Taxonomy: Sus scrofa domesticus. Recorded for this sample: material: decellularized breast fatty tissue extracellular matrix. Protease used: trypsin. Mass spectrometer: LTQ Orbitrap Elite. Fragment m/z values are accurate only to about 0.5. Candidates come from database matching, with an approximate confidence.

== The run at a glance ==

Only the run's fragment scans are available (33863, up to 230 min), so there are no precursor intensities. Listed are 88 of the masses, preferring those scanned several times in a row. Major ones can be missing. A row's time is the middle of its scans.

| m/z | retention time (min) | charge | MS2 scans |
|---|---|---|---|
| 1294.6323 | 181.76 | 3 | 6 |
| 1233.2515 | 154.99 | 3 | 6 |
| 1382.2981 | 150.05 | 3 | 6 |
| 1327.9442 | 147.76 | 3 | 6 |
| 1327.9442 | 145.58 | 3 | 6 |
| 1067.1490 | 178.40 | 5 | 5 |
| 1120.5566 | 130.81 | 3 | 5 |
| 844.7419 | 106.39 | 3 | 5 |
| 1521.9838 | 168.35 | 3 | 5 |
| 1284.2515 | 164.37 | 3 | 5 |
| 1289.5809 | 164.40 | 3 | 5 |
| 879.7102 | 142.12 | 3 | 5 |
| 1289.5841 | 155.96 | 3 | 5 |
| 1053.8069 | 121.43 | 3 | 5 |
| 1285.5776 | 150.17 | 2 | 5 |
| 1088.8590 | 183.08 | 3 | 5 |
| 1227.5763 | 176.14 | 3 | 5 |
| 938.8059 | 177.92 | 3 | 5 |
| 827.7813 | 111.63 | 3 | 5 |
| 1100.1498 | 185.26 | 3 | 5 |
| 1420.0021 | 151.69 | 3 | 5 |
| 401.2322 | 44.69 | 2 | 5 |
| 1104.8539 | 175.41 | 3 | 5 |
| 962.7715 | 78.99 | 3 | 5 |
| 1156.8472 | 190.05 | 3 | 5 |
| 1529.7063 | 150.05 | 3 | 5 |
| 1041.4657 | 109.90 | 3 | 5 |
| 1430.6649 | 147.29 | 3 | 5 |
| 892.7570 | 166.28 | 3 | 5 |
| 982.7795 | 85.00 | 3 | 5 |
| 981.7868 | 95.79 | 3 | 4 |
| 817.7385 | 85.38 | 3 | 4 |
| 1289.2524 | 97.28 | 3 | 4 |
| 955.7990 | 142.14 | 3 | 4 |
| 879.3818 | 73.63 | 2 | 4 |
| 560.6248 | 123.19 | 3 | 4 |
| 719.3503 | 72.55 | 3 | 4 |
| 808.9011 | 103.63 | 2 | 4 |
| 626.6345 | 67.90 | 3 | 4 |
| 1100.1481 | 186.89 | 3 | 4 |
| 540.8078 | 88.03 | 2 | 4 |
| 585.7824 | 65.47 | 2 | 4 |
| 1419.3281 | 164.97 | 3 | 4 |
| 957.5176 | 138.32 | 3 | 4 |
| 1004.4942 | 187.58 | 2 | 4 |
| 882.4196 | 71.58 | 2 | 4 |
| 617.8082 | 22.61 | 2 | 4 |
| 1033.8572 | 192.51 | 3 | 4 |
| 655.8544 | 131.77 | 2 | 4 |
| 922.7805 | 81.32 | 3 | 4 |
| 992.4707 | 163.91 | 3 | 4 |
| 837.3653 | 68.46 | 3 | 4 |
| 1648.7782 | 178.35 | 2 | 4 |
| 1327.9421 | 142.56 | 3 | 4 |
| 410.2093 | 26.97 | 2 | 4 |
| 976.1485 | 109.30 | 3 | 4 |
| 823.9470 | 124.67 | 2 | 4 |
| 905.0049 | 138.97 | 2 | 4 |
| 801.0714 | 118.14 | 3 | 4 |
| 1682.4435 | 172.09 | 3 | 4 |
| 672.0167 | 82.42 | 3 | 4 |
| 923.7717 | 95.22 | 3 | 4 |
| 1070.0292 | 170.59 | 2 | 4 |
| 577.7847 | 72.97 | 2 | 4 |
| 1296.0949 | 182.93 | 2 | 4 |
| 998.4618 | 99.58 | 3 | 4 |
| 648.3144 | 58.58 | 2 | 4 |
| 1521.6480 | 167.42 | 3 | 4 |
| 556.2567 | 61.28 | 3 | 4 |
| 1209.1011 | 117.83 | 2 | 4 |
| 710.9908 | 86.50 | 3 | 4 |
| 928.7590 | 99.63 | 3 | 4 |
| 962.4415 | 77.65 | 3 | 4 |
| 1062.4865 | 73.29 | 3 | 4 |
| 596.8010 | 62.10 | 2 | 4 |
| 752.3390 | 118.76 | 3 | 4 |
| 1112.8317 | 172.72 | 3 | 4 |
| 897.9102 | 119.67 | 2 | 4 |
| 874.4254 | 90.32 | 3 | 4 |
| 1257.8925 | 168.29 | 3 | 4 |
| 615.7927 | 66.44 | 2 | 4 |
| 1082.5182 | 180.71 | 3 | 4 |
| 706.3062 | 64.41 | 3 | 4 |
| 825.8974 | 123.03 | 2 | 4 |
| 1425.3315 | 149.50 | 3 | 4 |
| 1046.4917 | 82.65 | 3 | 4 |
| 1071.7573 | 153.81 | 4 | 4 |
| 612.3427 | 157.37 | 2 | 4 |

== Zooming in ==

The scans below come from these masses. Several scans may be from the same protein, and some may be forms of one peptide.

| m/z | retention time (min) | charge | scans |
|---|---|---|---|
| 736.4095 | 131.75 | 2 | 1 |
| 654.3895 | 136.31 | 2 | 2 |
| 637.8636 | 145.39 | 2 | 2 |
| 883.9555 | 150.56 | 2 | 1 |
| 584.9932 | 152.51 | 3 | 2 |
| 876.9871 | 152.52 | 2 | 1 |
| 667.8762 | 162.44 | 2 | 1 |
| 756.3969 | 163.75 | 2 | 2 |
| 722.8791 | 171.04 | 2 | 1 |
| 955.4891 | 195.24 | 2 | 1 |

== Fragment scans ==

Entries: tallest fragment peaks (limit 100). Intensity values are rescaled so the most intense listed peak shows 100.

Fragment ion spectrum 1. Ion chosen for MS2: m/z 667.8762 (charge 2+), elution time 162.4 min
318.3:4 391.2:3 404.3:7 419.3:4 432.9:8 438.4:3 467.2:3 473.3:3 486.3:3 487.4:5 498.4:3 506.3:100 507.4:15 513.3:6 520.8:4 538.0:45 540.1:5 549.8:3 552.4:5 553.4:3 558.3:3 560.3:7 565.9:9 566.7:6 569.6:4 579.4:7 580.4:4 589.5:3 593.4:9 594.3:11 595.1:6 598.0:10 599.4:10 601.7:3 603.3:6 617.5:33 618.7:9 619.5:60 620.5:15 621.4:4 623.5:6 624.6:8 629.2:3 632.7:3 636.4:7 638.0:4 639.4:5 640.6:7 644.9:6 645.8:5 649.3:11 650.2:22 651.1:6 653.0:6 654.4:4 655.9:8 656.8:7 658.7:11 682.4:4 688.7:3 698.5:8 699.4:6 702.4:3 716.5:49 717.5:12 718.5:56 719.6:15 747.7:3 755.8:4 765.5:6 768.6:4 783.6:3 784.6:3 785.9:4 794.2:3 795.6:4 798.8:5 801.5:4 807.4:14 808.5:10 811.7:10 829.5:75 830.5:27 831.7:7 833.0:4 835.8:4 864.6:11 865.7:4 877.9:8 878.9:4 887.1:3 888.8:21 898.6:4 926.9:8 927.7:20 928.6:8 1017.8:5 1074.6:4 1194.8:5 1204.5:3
Fragment assignments: 506.3 (y4+); 619.5 (y5+ +L); 718.5 (y6+ +V); 888.8 (y8+ +GL); 1017.8 (y9+ +E); 565.9 (y10++ +L); 318.3 (b3+ +GFL); 617.5 (b6+ +EGL); 716.5 (b7+ +V); 829.5 (b8+ +L); 486.3 (b5-H2O+); 599.4 (b6-H2O+); 698.5 (b7-H2O+); 419.3 (a4+); 507.4 (y4+ M+1); 620.5 (y5+ M+1); 717.5 (b7+ M+1); 719.6 (y6+ M+1); 830.5 (b8+ M+1)
Likeliest peptide: GFLEGLVLPFSR
Certainty: 0.99
Source protein: Collagen alpha-1(VII) chain (COL7A1, A0A8D1EJ20)

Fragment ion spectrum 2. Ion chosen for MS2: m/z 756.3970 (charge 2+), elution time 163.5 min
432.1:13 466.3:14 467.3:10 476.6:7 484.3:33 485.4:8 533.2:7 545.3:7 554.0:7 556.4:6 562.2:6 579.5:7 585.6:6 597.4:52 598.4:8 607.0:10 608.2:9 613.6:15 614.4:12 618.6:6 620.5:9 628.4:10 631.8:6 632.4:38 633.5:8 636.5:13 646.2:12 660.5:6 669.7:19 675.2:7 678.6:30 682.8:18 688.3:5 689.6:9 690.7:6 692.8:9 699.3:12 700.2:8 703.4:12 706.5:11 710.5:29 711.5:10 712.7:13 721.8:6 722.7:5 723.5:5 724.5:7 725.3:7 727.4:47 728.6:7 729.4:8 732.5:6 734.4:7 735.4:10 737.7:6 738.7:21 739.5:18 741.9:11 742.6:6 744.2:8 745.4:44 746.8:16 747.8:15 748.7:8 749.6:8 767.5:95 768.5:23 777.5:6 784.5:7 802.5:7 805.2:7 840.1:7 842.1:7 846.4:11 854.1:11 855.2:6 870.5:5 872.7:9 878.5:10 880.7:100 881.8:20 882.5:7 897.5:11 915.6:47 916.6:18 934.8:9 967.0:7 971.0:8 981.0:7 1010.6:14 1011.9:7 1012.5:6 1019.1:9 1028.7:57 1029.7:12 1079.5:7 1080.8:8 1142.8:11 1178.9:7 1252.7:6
Fragment assignments: 484.3 (y4+); 597.4 (y5+ +L); 710.5 (y6+ +L); 767.5 (y7+ +G); 880.7 (y8+ +L); 1080.8 (y10+ +TV); 678.6 (y12++ +C[+57.0215]D); 432.1 (b4+); 533.2 (b5+ +T); 632.4 (b6+ +V); 745.4 (b7+ +L); 802.5 (b8+ +G); 915.6 (b9+ +L); 1028.7 (b10+ +L); 1142.8 (b11+ +N); 466.3 (y4-H2O+); 579.5 (y5-H2O+); 727.4 (b7-H2O+); 784.5 (b8-H2O+); 897.5 (b9-H2O+); 1010.6 (b10-H2O+); 485.4 (y4+ M+1); 598.4 (y5+ M+1); 633.5 (b6+ M+1); 711.5 (y6+ M+1); 768.5 (y7+ M+1); 881.8 (y8+ M+1); 916.6 (b9+ M+1); 1029.7 (b10+ M+1)
Likeliest peptide: GVC[+57.0215]DTVLGLLNTHL
Certainty: 0.99
Source protein: Stratifin (SFN, A0A8D0RRT7)

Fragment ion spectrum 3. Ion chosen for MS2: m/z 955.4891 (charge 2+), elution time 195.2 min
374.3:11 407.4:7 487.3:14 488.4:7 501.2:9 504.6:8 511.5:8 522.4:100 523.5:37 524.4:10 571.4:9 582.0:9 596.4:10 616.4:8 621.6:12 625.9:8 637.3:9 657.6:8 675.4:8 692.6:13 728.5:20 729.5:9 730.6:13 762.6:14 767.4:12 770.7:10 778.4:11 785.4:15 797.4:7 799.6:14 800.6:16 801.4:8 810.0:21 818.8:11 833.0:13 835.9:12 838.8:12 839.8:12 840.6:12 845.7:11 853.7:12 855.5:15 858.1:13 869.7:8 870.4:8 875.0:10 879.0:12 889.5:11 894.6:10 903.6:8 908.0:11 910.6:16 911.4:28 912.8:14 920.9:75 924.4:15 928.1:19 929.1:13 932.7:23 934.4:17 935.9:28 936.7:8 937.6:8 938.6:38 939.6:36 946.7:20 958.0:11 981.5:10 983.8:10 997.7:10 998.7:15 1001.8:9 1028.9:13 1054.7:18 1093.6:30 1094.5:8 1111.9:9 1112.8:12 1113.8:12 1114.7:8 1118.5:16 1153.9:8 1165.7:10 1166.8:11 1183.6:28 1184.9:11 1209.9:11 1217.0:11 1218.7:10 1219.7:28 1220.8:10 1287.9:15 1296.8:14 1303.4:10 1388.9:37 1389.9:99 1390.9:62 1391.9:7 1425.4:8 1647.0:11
Fragment assignments: 407.4 (y3+ +LFK); 522.4 (y4+ +D); 621.6 (y5+ +V); 692.6 (y6+ +A); 910.6 (y8+ +AF); 997.7 (y9+ +S); 374.3 (b3+ +[+42.0106]-MEA); 487.3 (b4+ +L); 728.5 (b6+ +QL); 799.6 (b7+ +A); 1218.7 (b11+); 1388.9 (b13+ +AV); 946.7 (parent-H2O++); 523.5 (y4+ M+1); 729.5 (b6+ M+1)
Likeliest peptide: [+42.0106]-MEALQLANSAFAVDLFK
Certainty: 0.99
Source protein: Serpin B5 (SERPINB5, F1SMW3)

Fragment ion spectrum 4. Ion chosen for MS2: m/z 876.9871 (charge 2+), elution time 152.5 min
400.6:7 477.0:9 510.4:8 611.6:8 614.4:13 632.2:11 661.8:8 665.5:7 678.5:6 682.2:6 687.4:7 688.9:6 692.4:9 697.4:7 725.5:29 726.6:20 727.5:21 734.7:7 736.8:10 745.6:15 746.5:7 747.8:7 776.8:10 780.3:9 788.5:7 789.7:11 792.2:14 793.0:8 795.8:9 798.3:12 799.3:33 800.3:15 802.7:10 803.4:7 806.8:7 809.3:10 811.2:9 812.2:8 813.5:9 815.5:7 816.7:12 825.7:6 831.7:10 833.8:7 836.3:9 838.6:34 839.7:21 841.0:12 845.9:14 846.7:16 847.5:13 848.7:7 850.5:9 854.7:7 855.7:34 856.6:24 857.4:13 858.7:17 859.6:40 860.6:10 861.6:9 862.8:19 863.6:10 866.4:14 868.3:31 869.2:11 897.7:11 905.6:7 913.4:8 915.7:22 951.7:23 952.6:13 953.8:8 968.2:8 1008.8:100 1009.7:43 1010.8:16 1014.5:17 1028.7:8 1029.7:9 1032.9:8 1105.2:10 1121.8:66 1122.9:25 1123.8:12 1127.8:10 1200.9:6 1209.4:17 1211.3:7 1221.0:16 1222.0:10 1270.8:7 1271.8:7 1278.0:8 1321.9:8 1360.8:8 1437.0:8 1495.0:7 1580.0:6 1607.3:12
Relative to scan 2, the neutral mass is about 241.18 Da heavier. Recurring here: that scan's b6+, b7+, b8+, b9+ and b10+. Moved by the same mass: that scan's y4+ to 725.5 (y6+ here), y5+ to 838.6 (y7+ here), y6+ to 951.7 (y8+ here), y7+ to 1008.8 (y9+ here), y8+ to 1121.8 (y10+ here).
Fragment assignments: 510.4 (y4+); 611.6 (y5+ +T); 725.5 (y6+ +N); 838.6 (y7+ +L); 951.7 (y8+ +L); 1008.8 (y9+ +G); 1121.8 (y10+ +L); 1221.0 (y11+ +V); 1321.9 (y12+ +T); 661.8 (y12++); 1437.0 (y13+ +D); 799.3 (y14++ +C[+57.0215]); 632.2 (b6+); 745.6 (b7+ +L); 802.7 (b8+ +G); 915.7 (b9+ +L); 1028.7 (b10+ +L); 1580.0 (y14-NH3+); 614.4 (b6-H2O+); 727.5 (b7-H2O+); 897.7 (b9-H2O+); 868.3 (parent-H2O++); 746.5 (b7+ M+1); 839.7 (y7+ M+1); 952.6 (y8+ M+1); 1009.7 (y9+ M+1); 1122.9 (y10+ M+1); 1222.0 (y11+ M+1)
Likeliest peptide: GVC[+57.0215]DTVLGLLNTHLIK
Certainty: 0.99
Source protein: Stratifin (SFN, A0A8D0RRT7)

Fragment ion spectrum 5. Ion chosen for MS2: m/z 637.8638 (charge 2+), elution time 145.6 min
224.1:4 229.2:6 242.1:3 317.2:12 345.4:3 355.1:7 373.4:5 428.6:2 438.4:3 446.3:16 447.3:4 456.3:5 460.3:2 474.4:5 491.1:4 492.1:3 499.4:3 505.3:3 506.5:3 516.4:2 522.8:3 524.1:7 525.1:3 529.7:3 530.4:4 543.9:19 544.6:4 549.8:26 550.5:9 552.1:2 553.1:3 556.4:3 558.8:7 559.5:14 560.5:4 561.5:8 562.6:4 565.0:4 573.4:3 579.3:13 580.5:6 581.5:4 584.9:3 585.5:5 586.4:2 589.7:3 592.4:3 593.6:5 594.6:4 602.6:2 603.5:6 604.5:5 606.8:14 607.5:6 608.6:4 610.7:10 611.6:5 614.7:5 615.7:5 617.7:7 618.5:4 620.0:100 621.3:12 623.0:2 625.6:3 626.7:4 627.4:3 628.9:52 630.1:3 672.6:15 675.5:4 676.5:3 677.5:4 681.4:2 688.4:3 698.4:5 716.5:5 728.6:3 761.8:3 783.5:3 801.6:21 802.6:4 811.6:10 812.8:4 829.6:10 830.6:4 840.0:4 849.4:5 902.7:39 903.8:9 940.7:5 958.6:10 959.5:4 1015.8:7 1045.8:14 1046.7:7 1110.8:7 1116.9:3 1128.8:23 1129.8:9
Fragment assignments: 317.2 (y3+ +GLK); 446.3 (y4+ +E); 559.5 (y5+ +L); 672.6 (y6+ +L); 801.6 (y7+ +E); 902.7 (y8+ +T); 1116.9 (y10+ +TL); 373.4 (b4+); 474.4 (b5+ +T); 603.5 (b6+ +E); 716.5 (b7+ +L); 829.6 (b8+ +L); 958.6 (b9+ +E); 1128.8 (b11+ +GL); 456.3 (b5-H2O+); 811.6 (b8-H2O+); 940.7 (b9-H2O+); 1110.8 (b11-H2O+); 345.4 (a4+); 628.9 (parent-H2O++); 447.3 (y4+ M+1); 560.5 (y5+ M+1); 802.6 (y7+ M+1); 812.8 (b8-H2O+ M+1); 830.6 (b8+ M+1); 903.8 (y8+ M+1); 959.5 (b9+ M+1); 1129.8 (b11+ M+1)
Likeliest peptide: GTTLTELLEGLK
Certainty: 0.99
Source protein: Serpin domain-containing protein (A0A8D0PGG6)

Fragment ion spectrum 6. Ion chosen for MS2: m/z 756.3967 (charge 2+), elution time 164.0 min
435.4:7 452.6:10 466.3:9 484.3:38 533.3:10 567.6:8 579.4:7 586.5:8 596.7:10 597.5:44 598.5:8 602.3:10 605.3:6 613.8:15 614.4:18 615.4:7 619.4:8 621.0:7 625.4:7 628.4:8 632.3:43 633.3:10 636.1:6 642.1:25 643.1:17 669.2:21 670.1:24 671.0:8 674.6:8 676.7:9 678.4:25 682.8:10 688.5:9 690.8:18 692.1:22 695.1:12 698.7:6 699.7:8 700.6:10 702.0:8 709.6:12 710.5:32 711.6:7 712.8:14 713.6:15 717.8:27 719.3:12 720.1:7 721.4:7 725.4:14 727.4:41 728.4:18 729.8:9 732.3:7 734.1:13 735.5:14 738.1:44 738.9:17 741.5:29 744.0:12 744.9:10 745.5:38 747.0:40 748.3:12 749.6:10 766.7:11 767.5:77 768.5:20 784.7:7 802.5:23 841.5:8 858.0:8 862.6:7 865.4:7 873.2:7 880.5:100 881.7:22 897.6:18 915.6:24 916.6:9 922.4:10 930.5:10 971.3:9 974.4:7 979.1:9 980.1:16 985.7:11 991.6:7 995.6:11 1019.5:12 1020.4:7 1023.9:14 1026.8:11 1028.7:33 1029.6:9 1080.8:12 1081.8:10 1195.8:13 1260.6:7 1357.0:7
The same precursor as scan 2 and at about the same time. Recurring here: that scan's b9+, b10+, y4+, y5+, y6+, y7+, y8+ and y10+.
Fragment assignments: 484.3 (y4+); 597.5 (y5+ +L); 710.5 (y6+ +L); 767.5 (y7+ +G); 880.5 (y8+ +L); 1080.8 (y10+ +TV); 1195.8 (y11+ +D); 533.3 (b5+); 632.3 (b6+ +V); 745.5 (b7+ +L); 802.5 (b8+ +G); 915.6 (b9+ +L); 1028.7 (b10+ +L); 466.3 (y4-H2O+); 579.4 (y5-H2O+); 862.6 (y8-H2O+); 614.4 (b6-H2O+); 727.4 (b7-H2O+); 897.6 (b9-H2O+); 747.0 (parent-H2O++); 598.5 (y5+ M+1); 615.4 (b6-H2O+ M+1); 633.3 (b6+ M+1); 711.6 (y6+ M+1); 728.4 (b7-H2O+ M+1); 768.5 (y7+ M+1); 881.7 (y8+ M+1); 916.6 (b9+ M+1); 1029.6 (b10+ M+1); 1081.8 (y10+ M+1)
Likeliest peptide: GVC[+57.0215]DTVLGLLNTHL
Certainty: 0.99
Source protein: Stratifin (SFN, A0A8D0RRT7)

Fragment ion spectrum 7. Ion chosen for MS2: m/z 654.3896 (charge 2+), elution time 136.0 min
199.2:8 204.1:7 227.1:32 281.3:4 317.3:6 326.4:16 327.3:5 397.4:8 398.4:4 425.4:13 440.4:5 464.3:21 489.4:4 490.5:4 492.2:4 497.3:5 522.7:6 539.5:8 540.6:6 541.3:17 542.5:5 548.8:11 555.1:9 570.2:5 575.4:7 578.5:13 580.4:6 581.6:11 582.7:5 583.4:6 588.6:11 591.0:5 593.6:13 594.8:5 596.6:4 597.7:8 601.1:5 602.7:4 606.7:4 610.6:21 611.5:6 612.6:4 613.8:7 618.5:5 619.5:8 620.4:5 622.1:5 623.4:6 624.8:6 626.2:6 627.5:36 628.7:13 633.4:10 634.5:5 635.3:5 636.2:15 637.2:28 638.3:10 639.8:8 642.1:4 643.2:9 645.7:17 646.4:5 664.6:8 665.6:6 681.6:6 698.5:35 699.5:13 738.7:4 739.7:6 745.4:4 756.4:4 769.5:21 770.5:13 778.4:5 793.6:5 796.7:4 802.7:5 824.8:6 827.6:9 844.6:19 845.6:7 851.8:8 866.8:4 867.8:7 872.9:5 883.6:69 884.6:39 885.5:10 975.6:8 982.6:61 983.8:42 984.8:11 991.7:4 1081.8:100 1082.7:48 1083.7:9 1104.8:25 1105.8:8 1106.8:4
Fragment assignments: 204.1 (y2+ +GK); 317.3 (y3+ +I); 464.3 (y4+ +F); 627.5 (y5+ +Y); 698.5 (y6+ +A); 769.5 (y7+ +A); 883.6 (y8+ +N); 982.6 (y9+ +V); 1081.8 (y10+ +V); 541.3 (y10++); 227.1 (b2+ +IL); 326.4 (b3+ +V); 425.4 (b4+ +V); 539.5 (b5+ +N); 610.6 (b6+ +A); 844.6 (b8+ +AY); 991.7 (b9+ +F); 1104.8 (b10+ +I); 593.6 (b6-NH3+); 664.6 (b7-NH3+); 827.6 (b8-NH3+); 199.2 (a2+); 397.4 (a4+); 645.7 (parent-H2O++); 611.5 (b6+ M+1); 699.5 (y6+ M+1); 770.5 (y7+ M+1); 845.6 (b8+ M+1); 884.6 (y8+ M+1); 983.8 (y9+ M+1); 1082.7 (y10+ M+1); 1105.8 (b10+ M+1)
Likeliest peptide: ILVVNAAYFIGK
Certainty: 0.99
Source protein: Serpin B5 (SERPINB5, F1SMW3)

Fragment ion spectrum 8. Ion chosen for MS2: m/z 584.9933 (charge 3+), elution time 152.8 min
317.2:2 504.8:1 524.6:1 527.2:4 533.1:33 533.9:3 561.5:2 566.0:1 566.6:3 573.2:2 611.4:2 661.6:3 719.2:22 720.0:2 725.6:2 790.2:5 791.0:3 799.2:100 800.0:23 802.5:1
The same neutral mass as scan 4, in a different charge state and at about the same time. The peaks in common include that scan's b8+, y12++ and y14++.
Fragment assignments: 661.6 (y12++); 719.2 (y13++ +D); 799.2 (y14++ +C[+57.0215]); 802.5 (b8+); 790.2 (y14-H2O++); 533.1 (b5+ or y14+++)
Likeliest peptide: GVC[+57.0215]DTVLGLLNTHLIK
Certainty: 0.99
Source protein: Stratifin (SFN, A0A8D0RRT7)

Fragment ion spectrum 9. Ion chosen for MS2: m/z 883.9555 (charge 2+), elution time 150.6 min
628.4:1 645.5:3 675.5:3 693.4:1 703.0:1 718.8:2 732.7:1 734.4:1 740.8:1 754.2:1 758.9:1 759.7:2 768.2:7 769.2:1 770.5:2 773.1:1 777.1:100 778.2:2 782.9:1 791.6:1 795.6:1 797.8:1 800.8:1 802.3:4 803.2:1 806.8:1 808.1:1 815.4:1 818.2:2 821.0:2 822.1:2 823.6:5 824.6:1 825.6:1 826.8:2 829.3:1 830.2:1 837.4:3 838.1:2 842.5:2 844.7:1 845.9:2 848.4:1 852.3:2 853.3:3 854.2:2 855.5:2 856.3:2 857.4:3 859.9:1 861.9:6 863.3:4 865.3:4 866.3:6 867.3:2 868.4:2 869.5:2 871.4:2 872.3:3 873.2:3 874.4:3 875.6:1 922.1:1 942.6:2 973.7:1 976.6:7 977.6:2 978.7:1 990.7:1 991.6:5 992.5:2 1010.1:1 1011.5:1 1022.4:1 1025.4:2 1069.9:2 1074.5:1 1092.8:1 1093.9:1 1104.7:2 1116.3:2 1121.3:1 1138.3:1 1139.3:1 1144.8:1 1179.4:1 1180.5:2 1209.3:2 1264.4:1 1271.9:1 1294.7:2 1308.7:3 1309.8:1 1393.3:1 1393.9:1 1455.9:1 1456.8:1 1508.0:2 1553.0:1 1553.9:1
Fragment assignments: 675.5 (y6+); 976.6 (y9+ +TVT); 1104.7 (y10+ +Q); 1308.7 (y12+ +GF); 777.1 (y14++ +PF); 991.6 (b9+); 857.4 (y8-H2O+); 645.5 (b6-H2O+); 874.4 (b8-H2O+); 875.6 (b8-H2O+ M+1); 977.6 (y9+ M+1); 992.5 (b9+ M+1); 1309.8 (y12+ M+1)
Likeliest peptide: DVPFGFQTVTSDVNKL
Certainty: 0.99
Source protein: Serpin B5 (SERPINB5, F1SMW3)

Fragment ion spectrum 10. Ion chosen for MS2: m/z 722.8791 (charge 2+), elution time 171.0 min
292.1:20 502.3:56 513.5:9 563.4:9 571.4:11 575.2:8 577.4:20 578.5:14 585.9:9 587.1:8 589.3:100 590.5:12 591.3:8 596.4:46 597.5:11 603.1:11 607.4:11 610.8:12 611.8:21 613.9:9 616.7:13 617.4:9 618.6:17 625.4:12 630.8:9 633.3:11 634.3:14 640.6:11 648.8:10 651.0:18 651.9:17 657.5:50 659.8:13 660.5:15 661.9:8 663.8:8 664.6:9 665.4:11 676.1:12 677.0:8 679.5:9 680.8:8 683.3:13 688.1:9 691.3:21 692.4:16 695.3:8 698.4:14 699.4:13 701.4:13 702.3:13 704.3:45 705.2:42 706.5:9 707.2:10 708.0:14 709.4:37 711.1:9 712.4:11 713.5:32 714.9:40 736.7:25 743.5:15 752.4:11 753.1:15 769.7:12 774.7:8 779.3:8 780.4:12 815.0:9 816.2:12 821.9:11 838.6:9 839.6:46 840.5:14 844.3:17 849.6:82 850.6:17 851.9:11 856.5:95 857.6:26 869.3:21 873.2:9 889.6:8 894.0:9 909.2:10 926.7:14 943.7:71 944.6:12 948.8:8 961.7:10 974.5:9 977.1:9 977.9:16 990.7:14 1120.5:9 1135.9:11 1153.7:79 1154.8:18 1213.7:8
Fragment assignments: 292.1 (y2+ +C[+57.0215]L); 502.3 (y4+ +PI); 589.3 (y5+ +S); 849.6 (y7+ +LF); 948.8 (y8+ +V); 596.4 (b6+); 709.4 (b7+ +L); 856.5 (b8+ +F); 943.7 (b9+ +S); 1153.7 (b11+ +PI); 597.5 (b6+ M+1); 850.6 (y7+ M+1); 857.6 (b8+ M+1); 944.6 (b9+ M+1); 1154.8 (b11+ M+1)
Likeliest peptide: EPVGNVLFSPIC[+57.0215]L
Certainty: 0.99
Source protein: Serpin B5 (SERPINB5, F1SMW3)

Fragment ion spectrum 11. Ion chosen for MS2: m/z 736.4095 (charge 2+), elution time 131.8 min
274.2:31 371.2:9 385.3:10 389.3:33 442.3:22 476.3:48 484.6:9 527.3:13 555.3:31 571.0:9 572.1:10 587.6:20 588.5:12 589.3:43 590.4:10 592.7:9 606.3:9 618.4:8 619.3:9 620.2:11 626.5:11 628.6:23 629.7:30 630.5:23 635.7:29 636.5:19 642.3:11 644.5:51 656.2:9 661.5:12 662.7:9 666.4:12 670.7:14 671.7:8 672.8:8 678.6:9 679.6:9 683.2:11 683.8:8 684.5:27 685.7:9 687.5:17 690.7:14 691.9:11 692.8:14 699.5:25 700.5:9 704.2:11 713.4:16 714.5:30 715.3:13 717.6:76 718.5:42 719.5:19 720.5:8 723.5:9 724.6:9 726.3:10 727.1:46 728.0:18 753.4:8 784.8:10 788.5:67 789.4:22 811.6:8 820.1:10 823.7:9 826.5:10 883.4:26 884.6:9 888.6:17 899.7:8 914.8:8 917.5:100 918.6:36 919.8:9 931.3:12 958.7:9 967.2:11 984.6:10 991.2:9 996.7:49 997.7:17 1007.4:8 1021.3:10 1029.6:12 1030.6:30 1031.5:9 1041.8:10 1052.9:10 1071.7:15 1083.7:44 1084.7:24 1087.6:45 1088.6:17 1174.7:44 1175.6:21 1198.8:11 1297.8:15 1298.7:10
Fragment assignments: 274.2 (y2+ +VR); 389.3 (y3+ +D); 476.3 (y4+ +S); 589.3 (y5+ +L); 717.6 (y6+ +Q); 788.5 (y7+ +A); 917.5 (y8+ +E); 1030.6 (y9+ +I); 1087.6 (y10+ +G); 1174.7 (y11+ +S); 644.5 (y12++ +I); 385.3 (b4+); 442.3 (b5+ +G); 555.3 (b6+ +I); 684.5 (b7+ +E); 996.7 (b10+ +AQL); 1083.7 (b11+ +S); 1297.8 (b13+ +DV); 371.2 (y3-H2O+); 666.4 (b7-H2O+); 590.4 (y5+ M+1); 718.5 (y6+ M+1); 789.4 (y7+ M+1); 918.6 (y8+ M+1); 997.7 (b10+ M+1); 1031.5 (y9+ M+1); 1084.7 (b11+ M+1); 1088.6 (y10+ M+1); 1175.6 (y11+ M+1); 1298.7 (b13+ M+1)
Likeliest peptide: ALISGIEAQLSDVR
Certainty: 0.99
Source protein: Keratin, type I cytoskeletal 19 (A0A480NN13) (or a close relative)

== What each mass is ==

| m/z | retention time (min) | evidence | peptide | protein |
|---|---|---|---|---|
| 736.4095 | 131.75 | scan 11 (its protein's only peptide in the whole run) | ALISGIEAQLSDVR | Keratin, type I cytoskeletal 19 (A0A480NN13) (or a close relative) (rests on one peptide) |
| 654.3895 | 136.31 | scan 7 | ILVVNAAYFIGK | SERPINB5 |
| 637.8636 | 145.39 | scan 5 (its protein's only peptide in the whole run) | GTTLTELLEGLK | Serpin domain-containing protein (A0A8D0PGG6) (rests on one peptide) |
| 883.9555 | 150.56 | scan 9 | DVPFGFQTVTSDVNKL | SERPINB5 |
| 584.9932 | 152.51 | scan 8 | GVC[+57.0215]DTVLGLLNTHLIK | SFN |
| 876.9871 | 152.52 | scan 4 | GVC[+57.0215]DTVLGLLNTHLIK | SFN |
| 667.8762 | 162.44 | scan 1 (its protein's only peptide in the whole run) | GFLEGLVLPFSR | COL7A1 (rests on one peptide) |
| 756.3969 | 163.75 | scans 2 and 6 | GVC[+57.0215]DTVLGLLNTHL | SFN |
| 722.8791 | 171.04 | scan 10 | EPVGNVLFSPIC[+57.0215]L | SERPINB5 |
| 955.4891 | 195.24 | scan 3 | [+42.0106]-MEALQLANSAFAVDLFK | SERPINB5 |

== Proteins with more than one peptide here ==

- Scans 2, 4, 6 and 8: 2 peptides of Stratifin (SFN, A0A8D0RRT7). These scans cover residues 94-109 of its 248 residues.
- Scans 3, 7, 9 and 10: 4 peptides of Serpin B5 (SERPINB5, F1SMW3). These scans cover residues 1-17, 23-35, 65-80 and 159-170 of its 375 residues.